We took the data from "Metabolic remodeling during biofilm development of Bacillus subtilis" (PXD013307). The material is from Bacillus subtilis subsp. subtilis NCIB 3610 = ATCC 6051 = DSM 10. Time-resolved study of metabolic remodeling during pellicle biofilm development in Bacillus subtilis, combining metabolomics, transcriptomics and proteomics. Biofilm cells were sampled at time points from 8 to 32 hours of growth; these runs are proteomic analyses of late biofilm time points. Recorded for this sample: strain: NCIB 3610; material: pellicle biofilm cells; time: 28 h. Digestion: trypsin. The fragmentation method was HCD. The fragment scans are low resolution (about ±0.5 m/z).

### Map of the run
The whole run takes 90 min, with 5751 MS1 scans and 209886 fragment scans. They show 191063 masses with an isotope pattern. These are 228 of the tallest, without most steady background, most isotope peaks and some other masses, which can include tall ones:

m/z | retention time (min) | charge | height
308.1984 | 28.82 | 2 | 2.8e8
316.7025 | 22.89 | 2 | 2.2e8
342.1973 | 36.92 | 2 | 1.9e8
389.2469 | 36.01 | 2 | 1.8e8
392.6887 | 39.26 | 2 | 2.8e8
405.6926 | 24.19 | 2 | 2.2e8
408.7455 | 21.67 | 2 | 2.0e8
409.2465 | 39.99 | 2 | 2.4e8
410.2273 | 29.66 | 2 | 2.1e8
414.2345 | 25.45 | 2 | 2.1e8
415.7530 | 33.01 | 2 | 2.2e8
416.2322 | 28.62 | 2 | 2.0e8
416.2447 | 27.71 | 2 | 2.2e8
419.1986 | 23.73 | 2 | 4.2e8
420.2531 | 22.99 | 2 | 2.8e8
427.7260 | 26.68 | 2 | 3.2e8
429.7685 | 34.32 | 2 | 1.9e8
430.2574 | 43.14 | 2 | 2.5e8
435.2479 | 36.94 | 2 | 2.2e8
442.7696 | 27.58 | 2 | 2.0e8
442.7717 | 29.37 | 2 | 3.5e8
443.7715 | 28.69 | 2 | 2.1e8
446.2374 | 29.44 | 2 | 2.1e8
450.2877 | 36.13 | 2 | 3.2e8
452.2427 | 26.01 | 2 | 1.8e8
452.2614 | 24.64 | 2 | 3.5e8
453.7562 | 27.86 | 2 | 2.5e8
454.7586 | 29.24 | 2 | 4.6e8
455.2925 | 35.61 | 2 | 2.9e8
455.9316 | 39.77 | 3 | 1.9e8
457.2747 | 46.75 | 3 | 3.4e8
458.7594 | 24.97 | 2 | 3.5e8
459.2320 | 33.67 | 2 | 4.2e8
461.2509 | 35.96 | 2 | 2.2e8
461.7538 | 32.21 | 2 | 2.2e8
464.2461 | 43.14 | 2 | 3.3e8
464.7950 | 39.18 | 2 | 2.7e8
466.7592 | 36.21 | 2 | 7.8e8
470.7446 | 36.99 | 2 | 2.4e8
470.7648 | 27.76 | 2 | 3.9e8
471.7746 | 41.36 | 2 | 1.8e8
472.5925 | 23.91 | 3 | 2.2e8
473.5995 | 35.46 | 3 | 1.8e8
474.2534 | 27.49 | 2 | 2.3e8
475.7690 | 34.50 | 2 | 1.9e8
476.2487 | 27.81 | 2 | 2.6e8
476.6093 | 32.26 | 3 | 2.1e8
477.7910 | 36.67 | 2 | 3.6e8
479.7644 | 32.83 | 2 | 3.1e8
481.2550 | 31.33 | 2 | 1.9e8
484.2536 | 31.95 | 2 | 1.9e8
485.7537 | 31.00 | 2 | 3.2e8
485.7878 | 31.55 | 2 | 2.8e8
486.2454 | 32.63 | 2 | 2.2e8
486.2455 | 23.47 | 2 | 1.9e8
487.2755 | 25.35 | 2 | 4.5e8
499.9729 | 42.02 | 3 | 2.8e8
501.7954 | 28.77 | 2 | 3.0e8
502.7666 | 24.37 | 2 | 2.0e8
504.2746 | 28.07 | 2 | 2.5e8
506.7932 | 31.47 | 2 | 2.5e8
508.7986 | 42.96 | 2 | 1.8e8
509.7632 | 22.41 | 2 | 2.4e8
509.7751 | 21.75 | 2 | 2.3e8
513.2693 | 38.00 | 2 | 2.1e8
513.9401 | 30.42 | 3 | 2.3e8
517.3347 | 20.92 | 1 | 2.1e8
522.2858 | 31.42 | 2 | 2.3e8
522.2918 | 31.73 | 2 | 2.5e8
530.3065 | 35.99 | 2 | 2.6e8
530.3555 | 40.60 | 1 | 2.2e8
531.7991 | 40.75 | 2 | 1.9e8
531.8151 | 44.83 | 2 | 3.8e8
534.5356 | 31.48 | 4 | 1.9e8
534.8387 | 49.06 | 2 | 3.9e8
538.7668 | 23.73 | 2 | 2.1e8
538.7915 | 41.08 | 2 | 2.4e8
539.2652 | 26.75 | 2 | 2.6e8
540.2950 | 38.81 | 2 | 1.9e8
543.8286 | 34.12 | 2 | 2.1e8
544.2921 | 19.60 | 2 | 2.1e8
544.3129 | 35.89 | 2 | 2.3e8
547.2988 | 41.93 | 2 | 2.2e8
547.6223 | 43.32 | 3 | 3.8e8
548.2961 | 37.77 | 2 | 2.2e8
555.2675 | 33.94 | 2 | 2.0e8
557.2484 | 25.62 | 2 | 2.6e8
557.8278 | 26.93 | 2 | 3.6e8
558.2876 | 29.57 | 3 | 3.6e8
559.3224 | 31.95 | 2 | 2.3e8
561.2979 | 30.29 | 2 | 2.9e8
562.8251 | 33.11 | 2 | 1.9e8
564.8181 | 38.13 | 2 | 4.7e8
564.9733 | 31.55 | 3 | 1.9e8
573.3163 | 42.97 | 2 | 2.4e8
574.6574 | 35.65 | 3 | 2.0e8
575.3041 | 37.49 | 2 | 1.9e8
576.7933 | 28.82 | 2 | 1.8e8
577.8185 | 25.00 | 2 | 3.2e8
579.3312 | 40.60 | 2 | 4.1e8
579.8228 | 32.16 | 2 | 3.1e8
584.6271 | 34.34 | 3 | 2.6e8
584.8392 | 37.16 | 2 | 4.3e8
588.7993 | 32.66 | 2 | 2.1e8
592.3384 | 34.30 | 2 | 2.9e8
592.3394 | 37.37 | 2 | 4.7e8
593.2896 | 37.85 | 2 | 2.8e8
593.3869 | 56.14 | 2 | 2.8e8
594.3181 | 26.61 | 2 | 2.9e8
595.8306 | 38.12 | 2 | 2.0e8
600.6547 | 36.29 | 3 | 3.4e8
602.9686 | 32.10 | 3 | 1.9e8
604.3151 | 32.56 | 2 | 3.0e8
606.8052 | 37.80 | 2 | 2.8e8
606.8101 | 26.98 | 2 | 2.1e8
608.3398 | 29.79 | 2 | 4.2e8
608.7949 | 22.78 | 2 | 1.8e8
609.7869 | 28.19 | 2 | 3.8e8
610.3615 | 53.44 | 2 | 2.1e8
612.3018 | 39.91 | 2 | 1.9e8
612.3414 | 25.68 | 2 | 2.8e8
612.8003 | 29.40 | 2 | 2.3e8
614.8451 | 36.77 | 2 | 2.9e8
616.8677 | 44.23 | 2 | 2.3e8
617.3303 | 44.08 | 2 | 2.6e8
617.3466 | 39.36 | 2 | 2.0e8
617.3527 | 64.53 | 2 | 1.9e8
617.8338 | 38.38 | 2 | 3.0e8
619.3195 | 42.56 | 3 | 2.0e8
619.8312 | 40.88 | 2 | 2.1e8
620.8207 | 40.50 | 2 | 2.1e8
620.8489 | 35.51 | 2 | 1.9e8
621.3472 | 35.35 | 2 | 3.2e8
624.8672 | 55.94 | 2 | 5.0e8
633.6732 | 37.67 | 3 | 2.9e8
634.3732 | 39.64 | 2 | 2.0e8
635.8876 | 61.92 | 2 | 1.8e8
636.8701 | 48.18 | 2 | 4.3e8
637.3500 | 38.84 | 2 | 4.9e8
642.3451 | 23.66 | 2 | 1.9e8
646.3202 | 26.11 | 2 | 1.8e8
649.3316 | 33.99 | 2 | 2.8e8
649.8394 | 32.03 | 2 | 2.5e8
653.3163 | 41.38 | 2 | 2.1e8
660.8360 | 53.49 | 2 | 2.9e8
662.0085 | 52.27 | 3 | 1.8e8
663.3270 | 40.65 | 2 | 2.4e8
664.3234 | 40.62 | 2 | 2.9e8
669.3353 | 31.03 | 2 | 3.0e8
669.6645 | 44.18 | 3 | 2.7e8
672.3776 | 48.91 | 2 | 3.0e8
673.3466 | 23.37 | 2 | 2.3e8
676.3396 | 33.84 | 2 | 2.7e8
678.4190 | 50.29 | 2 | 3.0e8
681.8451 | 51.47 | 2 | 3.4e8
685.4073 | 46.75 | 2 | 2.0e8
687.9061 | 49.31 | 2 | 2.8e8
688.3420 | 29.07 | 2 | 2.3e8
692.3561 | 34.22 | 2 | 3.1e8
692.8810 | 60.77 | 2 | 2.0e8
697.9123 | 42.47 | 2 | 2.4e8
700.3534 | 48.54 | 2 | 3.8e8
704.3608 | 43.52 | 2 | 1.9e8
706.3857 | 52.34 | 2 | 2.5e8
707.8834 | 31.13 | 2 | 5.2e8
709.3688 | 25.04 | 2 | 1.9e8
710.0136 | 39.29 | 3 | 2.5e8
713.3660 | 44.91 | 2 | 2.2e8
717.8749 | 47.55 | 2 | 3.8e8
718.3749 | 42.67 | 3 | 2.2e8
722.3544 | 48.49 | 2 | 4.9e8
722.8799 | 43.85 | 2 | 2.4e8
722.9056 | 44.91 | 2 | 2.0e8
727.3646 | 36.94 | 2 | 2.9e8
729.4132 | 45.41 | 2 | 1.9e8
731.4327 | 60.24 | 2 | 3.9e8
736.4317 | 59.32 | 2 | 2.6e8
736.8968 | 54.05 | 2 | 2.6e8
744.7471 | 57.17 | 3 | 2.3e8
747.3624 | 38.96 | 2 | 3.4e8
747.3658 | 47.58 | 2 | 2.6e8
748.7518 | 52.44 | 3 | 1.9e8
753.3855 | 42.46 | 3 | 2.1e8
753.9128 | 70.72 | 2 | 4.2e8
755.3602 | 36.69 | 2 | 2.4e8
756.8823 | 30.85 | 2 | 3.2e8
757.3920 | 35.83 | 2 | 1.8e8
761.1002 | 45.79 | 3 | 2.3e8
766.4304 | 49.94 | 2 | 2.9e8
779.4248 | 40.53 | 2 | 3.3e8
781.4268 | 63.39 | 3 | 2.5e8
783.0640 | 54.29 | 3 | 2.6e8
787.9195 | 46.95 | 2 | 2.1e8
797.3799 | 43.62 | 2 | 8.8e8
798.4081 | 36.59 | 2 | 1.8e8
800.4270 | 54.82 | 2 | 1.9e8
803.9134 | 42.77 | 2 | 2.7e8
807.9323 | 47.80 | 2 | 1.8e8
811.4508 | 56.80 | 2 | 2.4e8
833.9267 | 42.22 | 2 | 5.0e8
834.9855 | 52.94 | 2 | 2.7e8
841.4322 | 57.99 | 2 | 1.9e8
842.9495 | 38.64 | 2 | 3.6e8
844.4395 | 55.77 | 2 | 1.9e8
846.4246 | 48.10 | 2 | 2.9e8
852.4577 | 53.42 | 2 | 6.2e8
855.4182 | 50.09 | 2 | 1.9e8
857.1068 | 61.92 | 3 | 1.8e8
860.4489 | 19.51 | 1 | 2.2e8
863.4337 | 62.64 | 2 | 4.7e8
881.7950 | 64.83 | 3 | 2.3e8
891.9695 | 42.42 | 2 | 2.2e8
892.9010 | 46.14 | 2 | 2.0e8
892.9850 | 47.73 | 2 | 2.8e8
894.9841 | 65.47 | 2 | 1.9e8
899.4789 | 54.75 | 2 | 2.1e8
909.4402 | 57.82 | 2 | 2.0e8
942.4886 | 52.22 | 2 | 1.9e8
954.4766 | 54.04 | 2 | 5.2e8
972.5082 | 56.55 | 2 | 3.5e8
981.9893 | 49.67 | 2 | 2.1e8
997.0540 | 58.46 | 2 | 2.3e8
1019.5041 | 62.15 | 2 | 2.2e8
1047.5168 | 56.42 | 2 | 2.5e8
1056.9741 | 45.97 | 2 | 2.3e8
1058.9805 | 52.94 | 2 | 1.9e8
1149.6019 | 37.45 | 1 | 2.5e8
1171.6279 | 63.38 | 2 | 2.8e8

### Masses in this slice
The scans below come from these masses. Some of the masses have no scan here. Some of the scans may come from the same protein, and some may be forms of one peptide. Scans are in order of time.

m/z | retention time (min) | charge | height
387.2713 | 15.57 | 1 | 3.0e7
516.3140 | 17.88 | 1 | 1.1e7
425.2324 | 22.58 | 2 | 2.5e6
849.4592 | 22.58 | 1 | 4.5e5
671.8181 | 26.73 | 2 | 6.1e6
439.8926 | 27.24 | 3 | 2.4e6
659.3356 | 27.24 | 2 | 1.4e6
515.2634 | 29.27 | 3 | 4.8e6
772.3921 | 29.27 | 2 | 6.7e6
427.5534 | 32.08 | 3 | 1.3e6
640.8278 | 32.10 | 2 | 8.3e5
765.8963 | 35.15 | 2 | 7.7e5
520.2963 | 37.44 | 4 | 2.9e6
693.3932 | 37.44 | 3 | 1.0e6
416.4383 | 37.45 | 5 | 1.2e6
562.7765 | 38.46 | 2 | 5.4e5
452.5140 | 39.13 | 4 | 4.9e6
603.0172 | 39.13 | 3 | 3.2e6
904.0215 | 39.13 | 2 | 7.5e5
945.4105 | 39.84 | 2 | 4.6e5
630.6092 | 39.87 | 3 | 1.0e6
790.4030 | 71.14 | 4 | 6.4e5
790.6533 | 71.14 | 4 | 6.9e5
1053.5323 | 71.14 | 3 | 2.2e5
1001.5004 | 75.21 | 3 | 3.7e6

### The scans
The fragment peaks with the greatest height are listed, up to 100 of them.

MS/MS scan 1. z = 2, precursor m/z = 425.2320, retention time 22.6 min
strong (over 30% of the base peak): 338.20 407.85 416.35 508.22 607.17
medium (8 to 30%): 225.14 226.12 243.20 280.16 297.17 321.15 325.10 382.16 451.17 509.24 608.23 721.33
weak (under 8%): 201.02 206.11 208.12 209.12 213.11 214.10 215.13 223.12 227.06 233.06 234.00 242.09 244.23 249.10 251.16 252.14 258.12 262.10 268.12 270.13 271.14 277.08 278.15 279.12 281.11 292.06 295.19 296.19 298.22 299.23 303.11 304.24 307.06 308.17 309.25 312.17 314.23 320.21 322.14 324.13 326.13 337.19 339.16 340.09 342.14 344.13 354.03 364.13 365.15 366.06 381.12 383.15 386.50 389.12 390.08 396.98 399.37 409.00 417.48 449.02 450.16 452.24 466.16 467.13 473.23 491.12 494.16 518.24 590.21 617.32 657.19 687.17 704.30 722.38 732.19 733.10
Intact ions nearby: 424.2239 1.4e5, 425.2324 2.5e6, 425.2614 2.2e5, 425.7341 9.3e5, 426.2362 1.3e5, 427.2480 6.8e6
Ranked matches: {"QNVGIYR": "99%"}
Interpreted peaks: 215.13 is a2; 225.14 is b2-H2O; 243.20 is b2; 321.15 is y2-NH3; 324.13 is b3-H2O; 325.10 is b3-NH3; 338.20 is y2; 342.14 is b3; 381.12 is b4-H2O; 382.16 is b4-NH3; 383.15 is b4-NH3 isotope; 416.35 is parent-H2O 2+; 451.17 is y3; 452.24 is y3 isotope; 491.12 is y4-NH3; 494.16 is b5-H2O; 508.22 is y4; 509.24 is y4 isotope; 607.17 is y5; 608.23 is y5 isotope; 704.30 is y6-NH3; 721.33 is y6; 722.38 is y6 isotope

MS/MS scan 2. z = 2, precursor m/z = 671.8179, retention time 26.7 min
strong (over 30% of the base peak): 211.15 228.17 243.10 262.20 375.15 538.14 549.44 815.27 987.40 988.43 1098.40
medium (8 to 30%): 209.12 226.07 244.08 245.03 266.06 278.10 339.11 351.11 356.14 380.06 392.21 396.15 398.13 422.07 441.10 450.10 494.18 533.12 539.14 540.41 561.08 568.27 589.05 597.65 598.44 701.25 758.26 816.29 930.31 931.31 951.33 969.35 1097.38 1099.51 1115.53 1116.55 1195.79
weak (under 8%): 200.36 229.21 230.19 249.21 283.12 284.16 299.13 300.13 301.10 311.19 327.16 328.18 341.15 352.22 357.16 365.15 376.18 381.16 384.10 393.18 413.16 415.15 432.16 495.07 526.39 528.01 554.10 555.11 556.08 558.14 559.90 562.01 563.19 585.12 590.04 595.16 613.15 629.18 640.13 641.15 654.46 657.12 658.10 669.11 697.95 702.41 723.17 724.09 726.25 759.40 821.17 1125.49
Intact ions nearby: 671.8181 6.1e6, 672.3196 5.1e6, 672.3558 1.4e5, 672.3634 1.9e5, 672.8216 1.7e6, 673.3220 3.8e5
Ranked matches: {"INQGDGGYYLDK": "99%"}
Interpreted peaks: 228.17 is b2; 245.03 is y2-NH3; 262.20 is y2; 339.11 is b3-NH3; 356.14 is b3; 375.15 is y3; 376.18 is y3 isotope; 396.15 is b4-NH3; 413.16 is b4; 494.18 is y9 2+; 538.14 is y4; 539.14 is y4 isotope; 558.14 is y10 2+; 585.12 is b6; 701.25 is y5; 702.41 is y5 isotope; 758.26 is y6; 759.40 is y6 isotope; 815.27 is y7; 816.29 is y7 isotope; 930.31 is y8; 931.31 is y8 isotope; 951.33 is b9-NH3; 969.35 is y9-H2O; 987.40 is y9; 988.43 is y9 isotope; 1097.38 is y10-H2O; 1098.40 is y10-NH3; 1099.51 is y10-NH3 isotope; 1115.53 is y10; 1116.55 is y10 isotope

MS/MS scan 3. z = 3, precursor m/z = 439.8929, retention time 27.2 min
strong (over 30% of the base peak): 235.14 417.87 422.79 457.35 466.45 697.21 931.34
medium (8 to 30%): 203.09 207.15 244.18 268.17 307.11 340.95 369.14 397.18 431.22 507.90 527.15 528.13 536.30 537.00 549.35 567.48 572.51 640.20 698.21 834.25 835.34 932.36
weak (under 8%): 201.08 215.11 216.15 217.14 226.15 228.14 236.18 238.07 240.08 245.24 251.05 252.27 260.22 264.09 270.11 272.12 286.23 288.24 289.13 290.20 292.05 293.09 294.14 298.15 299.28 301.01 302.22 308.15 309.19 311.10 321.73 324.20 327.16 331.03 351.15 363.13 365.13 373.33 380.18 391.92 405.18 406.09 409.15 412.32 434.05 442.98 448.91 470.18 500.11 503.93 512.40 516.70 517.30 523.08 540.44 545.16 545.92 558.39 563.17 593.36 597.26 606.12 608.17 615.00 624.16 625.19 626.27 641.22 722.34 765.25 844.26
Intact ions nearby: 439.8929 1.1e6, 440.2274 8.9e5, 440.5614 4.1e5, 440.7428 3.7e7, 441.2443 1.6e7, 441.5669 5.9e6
Ranked matches: {"ALTTPHGLGYC[Carbamidomethyl]K": "99%"}
Interpreted peaks: 268.17 is b3-H2O; 307.11 is y2; 369.14 is b4-H2O; 417.87 is y7 2+; 466.45 is y8 2+; 470.18 is y3; 507.90 is y9-H2O 2+; 527.15 is y4; 567.48 is y10 2+; 640.20 is y5; 641.22 is y5 isotope; 697.21 is y6; 698.21 is y6 isotope; 834.25 is y7; 835.34 is y7 isotope; 931.34 is y8; 932.36 is y8 isotope

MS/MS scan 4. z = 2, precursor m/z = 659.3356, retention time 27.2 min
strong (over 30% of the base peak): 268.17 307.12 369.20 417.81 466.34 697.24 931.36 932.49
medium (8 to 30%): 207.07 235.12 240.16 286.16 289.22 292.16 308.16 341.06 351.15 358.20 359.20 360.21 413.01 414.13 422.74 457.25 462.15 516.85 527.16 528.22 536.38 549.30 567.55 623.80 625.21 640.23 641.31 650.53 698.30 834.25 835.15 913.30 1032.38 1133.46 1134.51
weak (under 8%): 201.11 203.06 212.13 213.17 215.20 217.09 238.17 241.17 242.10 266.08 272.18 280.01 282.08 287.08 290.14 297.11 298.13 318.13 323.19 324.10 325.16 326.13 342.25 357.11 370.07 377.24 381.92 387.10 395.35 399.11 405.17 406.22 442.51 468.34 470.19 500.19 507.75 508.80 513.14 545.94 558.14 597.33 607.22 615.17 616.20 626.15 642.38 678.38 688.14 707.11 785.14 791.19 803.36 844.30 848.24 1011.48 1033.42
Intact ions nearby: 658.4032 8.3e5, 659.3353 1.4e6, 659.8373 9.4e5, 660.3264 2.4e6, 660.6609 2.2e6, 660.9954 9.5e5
The same neutral mass as scan 3, in a different charge state and at about the same time. The peaks in common include that scan's y3, y4, y5, y6, y7, y7 2+, y8 and y8 2+.
Ranked matches: {"ALTTPHGLGYC[Carbamidomethyl]K": "99%"}
Interpreted peaks: 268.17 is b3-H2O; 286.16 is b3; 307.12 is y2; 369.20 is b4-H2O; 370.07 is b4-H2O isotope; 387.10 is b4; 417.81 is y7 2+; 466.34 is y8 2+; 470.19 is y3; 516.85 is y9 2+; 527.16 is y4; 623.80 is y11 2+; 640.23 is y5; 650.53 is parent-H2O 2+; 678.38 is b7; 697.24 is y6; 698.30 is y6 isotope; 834.25 is y7; 835.15 is y7 isotope; 931.36 is y8; 932.49 is y8 isotope; 1011.48 is b10; 1032.38 is y9; 1033.42 is y9 isotope; 1133.46 is y10; 1134.51 is y10 isotope

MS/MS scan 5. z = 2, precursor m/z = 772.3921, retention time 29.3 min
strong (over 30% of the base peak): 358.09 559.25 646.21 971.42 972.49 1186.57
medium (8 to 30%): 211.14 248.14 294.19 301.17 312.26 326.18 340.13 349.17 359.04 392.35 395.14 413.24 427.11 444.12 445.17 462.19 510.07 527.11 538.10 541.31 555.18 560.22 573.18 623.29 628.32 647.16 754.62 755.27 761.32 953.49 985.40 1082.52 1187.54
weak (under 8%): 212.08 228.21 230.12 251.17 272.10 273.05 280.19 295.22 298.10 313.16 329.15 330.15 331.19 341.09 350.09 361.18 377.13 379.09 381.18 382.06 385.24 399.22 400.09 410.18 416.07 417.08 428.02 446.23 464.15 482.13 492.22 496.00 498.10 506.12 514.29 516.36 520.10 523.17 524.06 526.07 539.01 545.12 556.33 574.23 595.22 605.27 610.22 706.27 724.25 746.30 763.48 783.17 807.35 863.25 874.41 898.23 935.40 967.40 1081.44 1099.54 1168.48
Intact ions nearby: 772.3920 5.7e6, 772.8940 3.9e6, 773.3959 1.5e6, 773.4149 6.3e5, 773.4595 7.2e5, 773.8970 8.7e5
Ranked matches: {"GHYSQPLDSPLTTK": "99%"}
Interpreted peaks: 230.12 is y2-H2O; 248.14 is y2; 330.15 is a3; 340.13 is b3-H2O; 349.17 is y3; 350.09 is y3 isotope; 358.09 is b3; 359.04 is b3 isotope; 381.18 is y7 2+; 392.35 is b7 2+; 427.11 is b4-H2O; 428.02 is b4-H2O isotope; 445.17 is b4; 446.23 is b4 isotope; 462.19 is y4; 541.31 is y5-H2O or y10-H2O 2+; 545.12 is a5; 555.18 is b5-H2O; 556.33 is b5-H2O isotope; 559.25 is y5; 560.22 is y5 isotope; 573.18 is b5; 574.23 is b5 isotope; 628.32 is y6-H2O; 646.21 is y6; 647.16 is y6 isotope; 761.32 is y7; 874.41 is y8; 953.49 is y9-H2O; 967.40 is b9-H2O; 971.42 is y9; 972.49 is y9 isotope; 985.40 is b9; 1081.44 is y10-H2O; 1082.52 is b10 or y10-NH3; 1099.54 is y10; 1168.48 is y11-H2O; 1186.57 is y11; 1187.54 is y11 isotope

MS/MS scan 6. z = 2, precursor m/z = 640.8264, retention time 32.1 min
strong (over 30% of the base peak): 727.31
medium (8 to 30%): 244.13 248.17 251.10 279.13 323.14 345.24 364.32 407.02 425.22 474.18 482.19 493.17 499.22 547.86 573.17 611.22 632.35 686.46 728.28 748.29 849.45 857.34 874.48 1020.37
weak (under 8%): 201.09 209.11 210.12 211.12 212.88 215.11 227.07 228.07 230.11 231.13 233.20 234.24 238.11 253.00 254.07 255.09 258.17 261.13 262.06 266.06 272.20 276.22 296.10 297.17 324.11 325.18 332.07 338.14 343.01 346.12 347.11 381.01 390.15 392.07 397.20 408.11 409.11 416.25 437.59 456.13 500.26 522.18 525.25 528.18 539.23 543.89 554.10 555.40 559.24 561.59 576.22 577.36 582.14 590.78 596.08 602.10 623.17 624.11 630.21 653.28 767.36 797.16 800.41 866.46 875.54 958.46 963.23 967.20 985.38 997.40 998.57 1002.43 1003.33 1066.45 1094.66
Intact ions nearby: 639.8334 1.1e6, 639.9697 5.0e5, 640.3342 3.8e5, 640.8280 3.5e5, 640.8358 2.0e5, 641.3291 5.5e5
Ranked matches: {"YDQFPMPVKR": "99%"}
Interpreted peaks: 251.10 is a2; 279.13 is b2; 364.32 is y6 2+; 407.02 is b3; 408.11 is b3 isotope; 482.19 is y4-NH3; 499.22 is y4; 500.26 is y4 isotope; 554.10 is b4; 630.21 is y5; 727.31 is y6; 728.28 is y6 isotope; 857.34 is y7-NH3; 874.48 is y7; 875.54 is y7 isotope; 1002.43 is y8; 1003.33 is y8 isotope

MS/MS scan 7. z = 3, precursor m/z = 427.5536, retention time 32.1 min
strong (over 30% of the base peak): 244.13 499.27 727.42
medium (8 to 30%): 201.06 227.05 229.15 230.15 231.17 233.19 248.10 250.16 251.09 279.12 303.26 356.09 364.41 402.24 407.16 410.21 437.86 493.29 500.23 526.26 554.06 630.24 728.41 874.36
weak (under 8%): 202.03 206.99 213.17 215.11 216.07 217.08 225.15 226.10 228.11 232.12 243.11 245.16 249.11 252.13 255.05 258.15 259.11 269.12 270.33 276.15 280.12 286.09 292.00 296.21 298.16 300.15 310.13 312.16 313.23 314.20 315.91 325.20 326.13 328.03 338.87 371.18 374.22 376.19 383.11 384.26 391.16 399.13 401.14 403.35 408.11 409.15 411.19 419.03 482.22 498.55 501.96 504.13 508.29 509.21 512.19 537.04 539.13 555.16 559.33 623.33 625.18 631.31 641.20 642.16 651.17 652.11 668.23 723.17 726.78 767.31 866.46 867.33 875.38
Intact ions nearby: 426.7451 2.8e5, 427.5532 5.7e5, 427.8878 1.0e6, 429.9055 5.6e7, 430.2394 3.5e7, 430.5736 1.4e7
The same neutral mass as scan 6, in a different charge state and at about the same time. Recurring here: that scan's b2, b3, y4, y5, y6, y6 2+ and y7.
Ranked matches: {"YDQFPMPVKR": "99%"}
Interpreted peaks: 250.16 is y4 2+; 251.09 is a2; 279.12 is b2; 303.26 is y2; 364.41 is y6 2+; 402.24 is y3; 403.35 is y3 isotope; 407.16 is b3; 408.11 is b3 isotope; 437.86 is y7 2+; 499.27 is y4; 500.23 is y4 isotope; 526.26 is a4; 554.06 is b4 or b9 2+; 630.24 is y5; 631.31 is y5 isotope; 651.17 is b5; 727.42 is y6; 728.41 is y6 isotope; 874.36 is y7

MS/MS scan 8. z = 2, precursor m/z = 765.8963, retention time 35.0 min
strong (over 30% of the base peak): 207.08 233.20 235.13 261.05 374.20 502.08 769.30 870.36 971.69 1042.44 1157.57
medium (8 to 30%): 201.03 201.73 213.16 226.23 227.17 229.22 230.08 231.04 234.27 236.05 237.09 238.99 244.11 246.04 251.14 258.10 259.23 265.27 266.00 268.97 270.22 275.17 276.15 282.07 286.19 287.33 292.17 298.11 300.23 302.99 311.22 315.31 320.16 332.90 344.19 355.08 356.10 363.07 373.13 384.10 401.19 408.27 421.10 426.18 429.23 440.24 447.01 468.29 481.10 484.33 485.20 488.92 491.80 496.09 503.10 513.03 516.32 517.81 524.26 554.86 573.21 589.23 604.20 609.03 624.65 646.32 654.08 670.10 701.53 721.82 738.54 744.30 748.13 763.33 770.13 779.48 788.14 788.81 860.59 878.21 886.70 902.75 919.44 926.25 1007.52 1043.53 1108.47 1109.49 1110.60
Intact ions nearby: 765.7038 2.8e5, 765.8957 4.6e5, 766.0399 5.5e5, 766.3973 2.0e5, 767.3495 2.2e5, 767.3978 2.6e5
Ranked matches: {"M[Oxidation]ILDATTPVAPETR": "99%"}
Interpreted peaks: 233.20 is a2; 261.05 is b2; 374.20 is b3; 502.08 is y4; 503.10 is y4 isotope; 573.21 is y5; 744.30 is b7-H2O; 769.30 is y7; 770.13 is y7 isotope; 870.36 is y8; 971.69 is y9; 1042.44 is y10; 1043.53 is y10 isotope; 1108.47 is b11-H2O; 1109.49 is b11-H2O isotope; 1157.57 is y11

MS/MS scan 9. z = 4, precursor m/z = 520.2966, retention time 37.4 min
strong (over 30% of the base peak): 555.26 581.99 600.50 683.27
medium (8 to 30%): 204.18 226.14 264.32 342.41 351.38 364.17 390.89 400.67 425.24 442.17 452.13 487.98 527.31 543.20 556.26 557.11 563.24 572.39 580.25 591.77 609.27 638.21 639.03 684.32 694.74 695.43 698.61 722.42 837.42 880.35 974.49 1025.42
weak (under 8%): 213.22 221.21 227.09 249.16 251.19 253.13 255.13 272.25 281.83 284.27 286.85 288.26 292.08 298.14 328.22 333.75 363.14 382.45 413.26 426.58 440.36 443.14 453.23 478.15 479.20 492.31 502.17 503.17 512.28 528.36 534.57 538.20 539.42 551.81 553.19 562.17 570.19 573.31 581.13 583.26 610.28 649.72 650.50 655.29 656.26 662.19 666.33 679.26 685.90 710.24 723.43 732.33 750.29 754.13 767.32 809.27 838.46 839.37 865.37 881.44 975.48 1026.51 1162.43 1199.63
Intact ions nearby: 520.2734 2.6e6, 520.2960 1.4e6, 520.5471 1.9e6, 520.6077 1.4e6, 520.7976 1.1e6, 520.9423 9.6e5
Ranked matches: {"DRLGIQPVPQHDIAIHLR": "99%"}
Interpreted peaks: 288.26 is y2; 342.41 is b6 2+; 390.89 is b7 2+; 400.67 is y10 3+; 425.24 is y3; 442.17 is b4; 443.14 is b4 isotope; 527.31 is a5; 555.26 is b5; 556.26 is b5 isotope; 600.50 is y10 2+; 609.27 is y5; 610.28 is y5 isotope; 666.33 is b6-NH3; 683.27 is b6; 684.32 is b6 isotope; 698.61 is y12 2+; 722.42 is y6; 723.43 is y6 isotope; 837.42 is y7; 838.46 is y7 isotope; 974.49 is y8; 975.48 is y8 isotope; 1199.63 is y10

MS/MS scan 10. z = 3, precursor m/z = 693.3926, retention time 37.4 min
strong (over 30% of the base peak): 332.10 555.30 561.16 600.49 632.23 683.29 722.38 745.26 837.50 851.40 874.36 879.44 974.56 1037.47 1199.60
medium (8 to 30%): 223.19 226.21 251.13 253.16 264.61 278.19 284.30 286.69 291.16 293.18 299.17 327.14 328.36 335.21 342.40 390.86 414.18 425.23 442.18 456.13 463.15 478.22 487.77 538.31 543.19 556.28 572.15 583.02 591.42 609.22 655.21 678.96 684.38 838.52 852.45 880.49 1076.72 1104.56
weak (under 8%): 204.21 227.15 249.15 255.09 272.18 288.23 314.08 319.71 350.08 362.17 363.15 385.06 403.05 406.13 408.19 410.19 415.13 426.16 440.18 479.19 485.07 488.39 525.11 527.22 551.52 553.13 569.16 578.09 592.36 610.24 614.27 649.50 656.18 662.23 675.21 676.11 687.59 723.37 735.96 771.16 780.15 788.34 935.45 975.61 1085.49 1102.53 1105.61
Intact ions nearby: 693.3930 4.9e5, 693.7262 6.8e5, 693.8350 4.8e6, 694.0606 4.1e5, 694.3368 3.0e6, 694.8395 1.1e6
Same neutral mass as scan 9, at another charge and at about the same time. Recurring here: that scan's y2, y3, y5, y6, y7, y8, y10 and y10 2+.
Ranked matches: {"DRLGIQPVPQHDIAIHLR": "99%"}
Interpreted peaks: 255.09 is b2-NH3; 272.18 is b2; 278.19 is b5 2+; 288.23 is y2; 342.40 is b6 2+; 390.86 is b7 2+; 408.19 is y3-NH3; 414.18 is a4; 425.23 is y3; 440.18 is b8 2+; 442.18 is b4; 487.77 is y8 2+; 538.31 is y4; 555.30 is b5; 556.28 is b5 isotope; 591.42 is y10-H2O 2+ or y5-H2O; 600.49 is y10 2+; 609.22 is y5; 610.24 is y5 isotope; 678.96 is b12 2+; 683.29 is b6; 684.38 is b6 isotope; 722.38 is y6; 723.37 is y6 isotope; 837.50 is y7; 838.52 is y7 isotope; 879.44 is b8; 880.49 is b8 isotope; 974.56 is y8; 975.61 is y8 isotope; 1085.49 is y9-NH3; 1102.53 is y9; 1104.56 is b10; 1105.61 is b10 isotope; 1199.60 is y10

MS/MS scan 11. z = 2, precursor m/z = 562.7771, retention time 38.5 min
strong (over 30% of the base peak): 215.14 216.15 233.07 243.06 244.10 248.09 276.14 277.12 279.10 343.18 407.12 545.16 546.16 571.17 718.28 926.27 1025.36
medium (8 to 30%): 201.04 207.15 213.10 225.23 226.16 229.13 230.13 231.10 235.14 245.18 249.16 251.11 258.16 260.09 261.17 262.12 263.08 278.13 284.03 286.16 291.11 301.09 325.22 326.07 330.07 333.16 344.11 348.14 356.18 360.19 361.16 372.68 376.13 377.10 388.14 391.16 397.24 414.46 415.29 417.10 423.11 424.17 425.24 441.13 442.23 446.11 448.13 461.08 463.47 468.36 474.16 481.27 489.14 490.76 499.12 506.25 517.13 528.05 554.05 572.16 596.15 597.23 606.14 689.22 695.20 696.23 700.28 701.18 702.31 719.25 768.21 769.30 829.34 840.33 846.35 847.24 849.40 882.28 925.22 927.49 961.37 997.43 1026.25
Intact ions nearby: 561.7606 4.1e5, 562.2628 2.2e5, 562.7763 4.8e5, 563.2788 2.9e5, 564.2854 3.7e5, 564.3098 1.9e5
Relative to scan 6, the neutral mass is about 156.10 Da lighter. Recurring here: that scan's b2 and b3. Moved by the same mass: that scan's y4 to 343.18 (y3 here), y5 to 474.16 (y4 here), y6 to 571.17 (y5 here), y7 to 718.28 (y6 here), y8 to 846.35 (y7 here).
Ranked matches: {"YDQFPMPVK": "99%"}
Interpreted peaks: 279.10 is b2; 343.18 is y3; 407.12 is b3; 474.16 is y4; 571.17 is y5; 572.16 is y5 isotope; 718.28 is y6; 719.25 is y6 isotope; 829.34 is y7-NH3; 846.35 is y7; 961.37 is y8

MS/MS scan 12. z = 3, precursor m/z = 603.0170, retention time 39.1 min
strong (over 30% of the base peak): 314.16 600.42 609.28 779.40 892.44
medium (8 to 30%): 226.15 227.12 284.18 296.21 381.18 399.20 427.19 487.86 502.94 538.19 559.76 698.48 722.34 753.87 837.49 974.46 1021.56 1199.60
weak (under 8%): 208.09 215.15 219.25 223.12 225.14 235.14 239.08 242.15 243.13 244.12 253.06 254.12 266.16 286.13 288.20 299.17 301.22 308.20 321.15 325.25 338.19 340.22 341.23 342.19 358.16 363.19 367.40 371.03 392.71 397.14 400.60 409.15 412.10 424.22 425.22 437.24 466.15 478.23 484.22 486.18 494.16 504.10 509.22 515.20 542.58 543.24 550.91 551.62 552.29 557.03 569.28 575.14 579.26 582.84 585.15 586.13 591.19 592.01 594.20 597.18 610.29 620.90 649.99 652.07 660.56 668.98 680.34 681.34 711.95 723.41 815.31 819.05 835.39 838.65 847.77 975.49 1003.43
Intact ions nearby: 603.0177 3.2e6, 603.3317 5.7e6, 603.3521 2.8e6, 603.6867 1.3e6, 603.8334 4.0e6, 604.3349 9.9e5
Relative to scan 10, this peptide measures about 271.13 Da lighter. The peaks in common include scan 10's y4, y5, y6, y7, y8, y8 2+, y10 and y10 2+. Shifted by that mass: scan 10's b5 to 284.18 (b3 here), b6 to 412.10 (b4 here).
Ranked matches: {"LGIQPVPQHDIAIHLR": "99%"}
Interpreted peaks: 284.18 is b3; 288.20 is y2; 412.10 is b4; 425.22 is y3; 487.86 is y8 2+; 509.22 is b5; 538.19 is y4; 600.42 is y10 2+; 609.28 is y5; 610.29 is y5 isotope; 698.48 is y12 2+; 722.34 is y6; 723.41 is y6 isotope; 753.87 is y13-NH3 2+ or y13-H2O 2+; 837.49 is y7; 838.65 is y7 isotope; 974.46 is y8; 975.49 is y8 isotope; 1199.60 is y10

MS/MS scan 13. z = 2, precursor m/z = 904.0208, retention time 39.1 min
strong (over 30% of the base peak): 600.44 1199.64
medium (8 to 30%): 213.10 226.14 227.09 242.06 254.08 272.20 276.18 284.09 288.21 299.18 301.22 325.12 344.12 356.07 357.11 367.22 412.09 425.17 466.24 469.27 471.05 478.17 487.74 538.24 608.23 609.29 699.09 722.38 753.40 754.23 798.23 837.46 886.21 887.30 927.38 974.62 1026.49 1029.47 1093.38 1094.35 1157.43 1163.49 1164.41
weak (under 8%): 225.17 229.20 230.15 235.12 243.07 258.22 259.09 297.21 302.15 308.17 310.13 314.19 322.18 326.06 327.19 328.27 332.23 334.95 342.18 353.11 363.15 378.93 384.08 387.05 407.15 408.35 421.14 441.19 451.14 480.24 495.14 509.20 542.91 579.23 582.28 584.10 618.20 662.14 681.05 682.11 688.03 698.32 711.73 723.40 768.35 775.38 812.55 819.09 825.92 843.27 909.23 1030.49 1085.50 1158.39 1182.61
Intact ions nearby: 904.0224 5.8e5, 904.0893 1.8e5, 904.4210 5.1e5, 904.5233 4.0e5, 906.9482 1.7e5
Same neutral mass as scan 12, in a different charge state and at about the same time. Recurring here: that scan's y5, y6, y7, y8, y8 2+, y10, y10 2+ and y12 2+.
Ranked matches: {"LGIQPVPQHDIAIHLR": "99%"}
Interpreted peaks: 284.09 is b3; 288.21 is y2; 407.15 is y3-H2O; 412.09 is b4; 425.17 is y3; 487.74 is y8 2+; 509.20 is b5; 538.24 is y4; 600.44 is y10 2+; 608.23 is b6; 609.29 is y5; 698.32 is y12 2+; 722.38 is y6; 723.40 is y6 isotope; 837.46 is y7; 974.62 is y8; 1182.61 is y10-NH3; 1199.64 is y10

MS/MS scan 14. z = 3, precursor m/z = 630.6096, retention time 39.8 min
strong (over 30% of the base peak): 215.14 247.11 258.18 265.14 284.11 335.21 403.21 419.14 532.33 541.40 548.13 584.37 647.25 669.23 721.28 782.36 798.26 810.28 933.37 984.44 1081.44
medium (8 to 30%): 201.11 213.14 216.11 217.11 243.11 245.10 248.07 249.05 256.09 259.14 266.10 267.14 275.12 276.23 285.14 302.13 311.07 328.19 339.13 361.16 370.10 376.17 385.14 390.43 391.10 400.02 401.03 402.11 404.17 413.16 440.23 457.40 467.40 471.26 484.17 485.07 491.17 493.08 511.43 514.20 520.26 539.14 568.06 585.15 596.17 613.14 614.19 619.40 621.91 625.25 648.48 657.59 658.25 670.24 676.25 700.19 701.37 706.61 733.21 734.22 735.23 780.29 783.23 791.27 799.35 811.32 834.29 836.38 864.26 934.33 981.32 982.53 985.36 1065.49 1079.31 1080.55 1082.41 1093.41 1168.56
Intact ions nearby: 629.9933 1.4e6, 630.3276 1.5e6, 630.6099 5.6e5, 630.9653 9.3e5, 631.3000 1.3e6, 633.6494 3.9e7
Ranked matches: {"EYEGPFGEFTGHYSGGR": "90%"}
Interpreted peaks: 265.14 is a2; 275.12 is b2-H2O; 376.17 is y4; 491.17 is y9 2+; 539.14 is y5; 584.37 is y11 2+; 658.25 is y12 2+ or y6-H2O; 676.25 is y6 or b12 2+; 706.61 is y13 2+; 733.21 is y7; 734.22 is y7 isotope; 780.29 is b7; 834.29 is y8; 981.32 is y9

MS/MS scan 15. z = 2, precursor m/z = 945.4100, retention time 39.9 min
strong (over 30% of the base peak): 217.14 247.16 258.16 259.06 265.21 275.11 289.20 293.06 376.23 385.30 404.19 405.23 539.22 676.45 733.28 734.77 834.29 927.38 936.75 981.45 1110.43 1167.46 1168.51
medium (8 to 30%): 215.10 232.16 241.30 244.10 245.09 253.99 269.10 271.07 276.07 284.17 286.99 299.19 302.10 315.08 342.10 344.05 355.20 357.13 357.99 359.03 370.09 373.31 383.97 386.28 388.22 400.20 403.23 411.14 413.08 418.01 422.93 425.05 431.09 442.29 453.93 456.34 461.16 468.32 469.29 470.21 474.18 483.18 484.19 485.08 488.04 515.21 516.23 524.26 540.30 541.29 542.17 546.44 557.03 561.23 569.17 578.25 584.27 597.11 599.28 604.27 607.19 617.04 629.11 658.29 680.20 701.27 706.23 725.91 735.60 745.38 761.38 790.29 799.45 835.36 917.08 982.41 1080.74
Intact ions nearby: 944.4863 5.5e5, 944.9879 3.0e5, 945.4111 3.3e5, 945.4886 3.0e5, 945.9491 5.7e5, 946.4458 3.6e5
The same neutral mass as scan 14, at another charge and at about the same time. Recurring here: that scan's y4, y5, y7, y8, y9 and y11 2+.
Ranked matches: {"EYEGPFGEFTGHYSGGR": "99%"}
Interpreted peaks: 215.10 is y2-NH3; 232.16 is y2; 265.21 is a2; 271.07 is y3-H2O; 275.11 is b2-H2O; 289.20 is y3; 293.06 is b2; 376.23 is y4; 404.19 is b3-H2O; 461.16 is b4-H2O; 539.22 is y5; 540.30 is y5 isotope; 584.27 is y11 2+; 658.29 is y6-H2O or y12 2+; 676.45 is b12 2+ or y6; 733.28 is y7; 734.77 is y14 2+; 799.45 is y15 2+; 834.29 is y8; 835.36 is y8 isotope; 981.45 is y9; 982.41 is y9 isotope; 1110.43 is y10; 1167.46 is y11; 1168.51 is y11 isotope

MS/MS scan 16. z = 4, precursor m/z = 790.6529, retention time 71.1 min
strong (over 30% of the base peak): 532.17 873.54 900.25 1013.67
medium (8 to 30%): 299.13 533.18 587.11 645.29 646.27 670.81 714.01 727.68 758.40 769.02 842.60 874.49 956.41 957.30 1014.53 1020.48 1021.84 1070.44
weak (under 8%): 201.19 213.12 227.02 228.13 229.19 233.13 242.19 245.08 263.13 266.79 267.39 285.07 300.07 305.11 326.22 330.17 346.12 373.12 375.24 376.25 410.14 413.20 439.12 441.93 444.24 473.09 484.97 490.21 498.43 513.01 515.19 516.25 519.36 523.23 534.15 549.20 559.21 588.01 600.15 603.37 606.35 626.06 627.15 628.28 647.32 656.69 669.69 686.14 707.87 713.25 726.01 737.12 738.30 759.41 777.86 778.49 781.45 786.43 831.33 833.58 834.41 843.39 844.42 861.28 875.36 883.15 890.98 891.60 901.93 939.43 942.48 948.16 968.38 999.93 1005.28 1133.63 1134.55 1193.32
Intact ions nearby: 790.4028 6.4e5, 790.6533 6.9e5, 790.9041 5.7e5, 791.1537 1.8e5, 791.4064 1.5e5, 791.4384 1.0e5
Ranked matches: {"REETAPFHENEITEDINLFDILPLFR at M+1": "95%"}
Interpreted peaks: 305.11 is y2-NH3; 515.19 is y4-NH3; 532.17 is y4; 533.18 is y4 isotope; 587.11 is b5; 588.01 is b5 isotope; 645.29 is y5; 646.27 is y5 isotope; 670.81 is b11 2+; 727.68 is b12 2+; 758.40 is y6; 759.41 is y6 isotope; 769.02 is b13-H2O 2+; 831.33 is b7; 842.60 is b14 2+; 873.54 is y7; 874.49 is y7 isotope; 900.25 is b15 2+; 956.41 is b16 2+; 968.38 is b8; 1013.67 is b17 2+; 1020.48 is y8; 1070.44 is b18 2+; 1133.63 is y9

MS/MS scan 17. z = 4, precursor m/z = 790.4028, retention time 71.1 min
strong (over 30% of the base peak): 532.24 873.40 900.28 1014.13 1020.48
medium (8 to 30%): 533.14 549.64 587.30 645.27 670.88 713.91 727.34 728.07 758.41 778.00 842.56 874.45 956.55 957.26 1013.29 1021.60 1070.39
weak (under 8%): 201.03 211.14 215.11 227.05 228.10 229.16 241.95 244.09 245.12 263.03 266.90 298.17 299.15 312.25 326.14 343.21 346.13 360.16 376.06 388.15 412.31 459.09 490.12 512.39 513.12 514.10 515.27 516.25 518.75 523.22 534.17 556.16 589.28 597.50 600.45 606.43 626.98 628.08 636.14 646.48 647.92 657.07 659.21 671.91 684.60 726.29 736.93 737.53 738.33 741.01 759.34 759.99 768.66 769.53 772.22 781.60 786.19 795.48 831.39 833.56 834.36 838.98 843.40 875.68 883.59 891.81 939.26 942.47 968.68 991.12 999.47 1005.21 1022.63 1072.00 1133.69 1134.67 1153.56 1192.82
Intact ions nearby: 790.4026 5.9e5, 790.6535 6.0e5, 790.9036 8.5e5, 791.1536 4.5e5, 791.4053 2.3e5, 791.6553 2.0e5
Ranked matches: {"REETAPFHENEITEDINLFDILPLFR": "99%"}
Interpreted peaks: 516.25 is b4; 532.24 is y4; 533.14 is y4 isotope; 549.64 is b9 2+; 587.30 is b5; 645.27 is y5; 670.88 is b11 2+; 713.91 is b18 3+; 727.34 is b12 2+; 758.41 is y6; 759.34 is y6 isotope; 778.00 is b13 2+; 831.39 is b7; 842.56 is b14 2+; 873.40 is y7; 874.45 is y7 isotope; 900.28 is b15 2+; 956.55 is b16 2+; 1013.29 is b17 2+; 1020.48 is y8; 1021.60 is y8 isotope; 1070.39 is b18 2+

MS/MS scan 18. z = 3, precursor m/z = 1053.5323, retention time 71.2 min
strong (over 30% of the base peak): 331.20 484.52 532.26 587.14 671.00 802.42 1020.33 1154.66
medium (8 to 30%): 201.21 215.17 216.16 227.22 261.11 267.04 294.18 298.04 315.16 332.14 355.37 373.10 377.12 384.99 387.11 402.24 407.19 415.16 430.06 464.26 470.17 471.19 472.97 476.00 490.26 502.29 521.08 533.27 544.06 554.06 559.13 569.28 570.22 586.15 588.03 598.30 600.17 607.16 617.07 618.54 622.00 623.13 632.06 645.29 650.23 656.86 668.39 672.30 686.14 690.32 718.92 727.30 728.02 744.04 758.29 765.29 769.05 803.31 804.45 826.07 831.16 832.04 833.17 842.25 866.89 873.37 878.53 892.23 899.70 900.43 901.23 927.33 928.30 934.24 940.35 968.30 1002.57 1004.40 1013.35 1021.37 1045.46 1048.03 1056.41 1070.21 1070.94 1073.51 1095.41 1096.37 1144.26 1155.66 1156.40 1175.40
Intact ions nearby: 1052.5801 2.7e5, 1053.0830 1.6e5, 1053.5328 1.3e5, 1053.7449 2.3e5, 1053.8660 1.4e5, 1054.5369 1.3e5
The same neutral mass as scan 17, in a different charge state and at about the same time. Recurring here: that scan's b12 2+, b14 2+, b17 2+, y4, y5, y6, y7 and y8.
Ranked matches: {"REETAPFHENEITEDINLFDILPLFR": "99%"}
Interpreted peaks: 294.18 is b5 2+; 387.11 is a3; 415.16 is b3; 484.52 is b8 2+; 532.26 is y4; 587.14 is b5; 588.03 is b5 isotope; 645.29 is y5; 671.00 is b11 2+; 727.30 is b12 2+; 758.29 is y6; 831.16 is b7; 842.25 is b14 2+; 873.37 is y7; 899.70 is b15 2+; 968.30 is b8; 1013.35 is b17 2+; 1020.33 is y8; 1021.37 is y8 isotope

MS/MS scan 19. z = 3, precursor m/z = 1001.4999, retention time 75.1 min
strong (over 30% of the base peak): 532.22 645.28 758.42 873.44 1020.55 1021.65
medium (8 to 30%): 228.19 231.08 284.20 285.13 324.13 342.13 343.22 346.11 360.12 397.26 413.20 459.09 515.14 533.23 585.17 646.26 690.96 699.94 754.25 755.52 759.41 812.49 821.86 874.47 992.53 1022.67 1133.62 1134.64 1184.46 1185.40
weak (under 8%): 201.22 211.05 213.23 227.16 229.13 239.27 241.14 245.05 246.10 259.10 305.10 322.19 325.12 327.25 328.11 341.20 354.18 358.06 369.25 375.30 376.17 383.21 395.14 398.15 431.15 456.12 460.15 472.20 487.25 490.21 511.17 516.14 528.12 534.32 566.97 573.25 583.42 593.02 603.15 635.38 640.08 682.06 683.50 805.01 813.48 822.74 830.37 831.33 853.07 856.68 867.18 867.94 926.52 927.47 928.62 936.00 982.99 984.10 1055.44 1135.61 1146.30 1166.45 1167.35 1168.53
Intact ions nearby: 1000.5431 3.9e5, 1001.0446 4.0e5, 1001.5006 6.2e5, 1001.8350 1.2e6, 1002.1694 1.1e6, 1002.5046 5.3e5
Relative to scan 18, the neutral mass is about 156.10 Da lighter. Recurring here: that scan's y4, y5, y6, y7 and y8. Shifted by that mass, divided by the ion's charge: scan 18's b3 to 259.10 (b2 here), b5 to 431.15 (b4 here), b15 2+ to 821.86 (b14 2+ here).
Ranked matches: {"EETAPFHENEITEDINLFDILPLFR": "99%"}
Interpreted peaks: 231.08 is a2; 259.10 is b2; 305.10 is y2-NH3; 322.19 is y2; 342.13 is b3-H2O; 360.12 is b3; 413.20 is b4-H2O; 431.15 is b4; 515.14 is y4-NH3; 516.14 is y4-NH3 isotope; 528.12 is b5; 532.22 is y4; 533.23 is y4 isotope; 645.28 is y5; 646.26 is y5 isotope; 690.96 is b12-H2O 2+; 699.94 is b12 2+; 758.42 is y6; 759.41 is y6 isotope; 821.86 is b14 2+; 873.44 is y7; 874.47 is y7 isotope; 1020.55 is y8; 1021.65 is y8 isotope; 1055.44 is b9; 1133.62 is y9; 1134.64 is y9 isotope; 1166.45 is b10-H2O; 1184.46 is b10; 1185.40 is b10 isotope

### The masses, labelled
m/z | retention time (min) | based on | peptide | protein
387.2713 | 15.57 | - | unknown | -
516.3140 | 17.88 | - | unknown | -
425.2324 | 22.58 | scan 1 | QNVGIYR | bsdC
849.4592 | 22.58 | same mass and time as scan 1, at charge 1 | QNVGIYR | bsdC
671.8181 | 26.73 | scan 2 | INQGDGGYYLDK | bsdC
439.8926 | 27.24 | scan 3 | ALTTPHGLGYC[Carbamidomethyl]K | bsdC
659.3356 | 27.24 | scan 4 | ALTTPHGLGYC[Carbamidomethyl]K | bsdC
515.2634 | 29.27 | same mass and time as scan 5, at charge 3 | GHYSQPLDSPLTTK | bsdC
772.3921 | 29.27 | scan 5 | GHYSQPLDSPLTTK | bsdC
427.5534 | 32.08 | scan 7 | YDQFPMPVKR | bsdC
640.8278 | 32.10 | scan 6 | YDQFPMPVKR | bsdC
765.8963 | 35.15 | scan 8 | M[Oxidation]ILDATTPVAPETR | bsdC
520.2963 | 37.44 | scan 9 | DRLGIQPVPQHDIAIHLR | bsdC
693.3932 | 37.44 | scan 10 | DRLGIQPVPQHDIAIHLR | bsdC
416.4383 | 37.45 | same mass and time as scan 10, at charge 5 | DRLGIQPVPQHDIAIHLR | bsdC
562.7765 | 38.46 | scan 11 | YDQFPMPVK | bsdC
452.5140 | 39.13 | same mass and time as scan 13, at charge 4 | LGIQPVPQHDIAIHLR | bsdC
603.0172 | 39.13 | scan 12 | LGIQPVPQHDIAIHLR | bsdC
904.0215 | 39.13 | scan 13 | LGIQPVPQHDIAIHLR | bsdC
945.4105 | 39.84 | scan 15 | EYEGPFGEFTGHYSGGR | bsdC
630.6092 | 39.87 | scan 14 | EYEGPFGEFTGHYSGGR | bsdC
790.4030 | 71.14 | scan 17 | REETAPFHENEITEDINLFDILPLFR | bsdC
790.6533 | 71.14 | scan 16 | REETAPFHENEITEDINLFDILPLFR at M+1 | bsdC
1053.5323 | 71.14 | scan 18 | REETAPFHENEITEDINLFDILPLFR | bsdC
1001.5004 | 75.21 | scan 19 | EETAPFHENEITEDINLFDILPLFR | bsdC

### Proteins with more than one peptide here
- Scans 1, 2, 3, 4, 5, 6, 7, 8, 9, 10, 11, 12, 13, 14, 15, 16, 17, 18 and 19: 12 peptides of Phenolic acid decarboxylase (bsdC, P94405). These scans cover residues 96-142, 159-165, 172-189, 266-282, 368-379 and 434-461 of its 473 residues.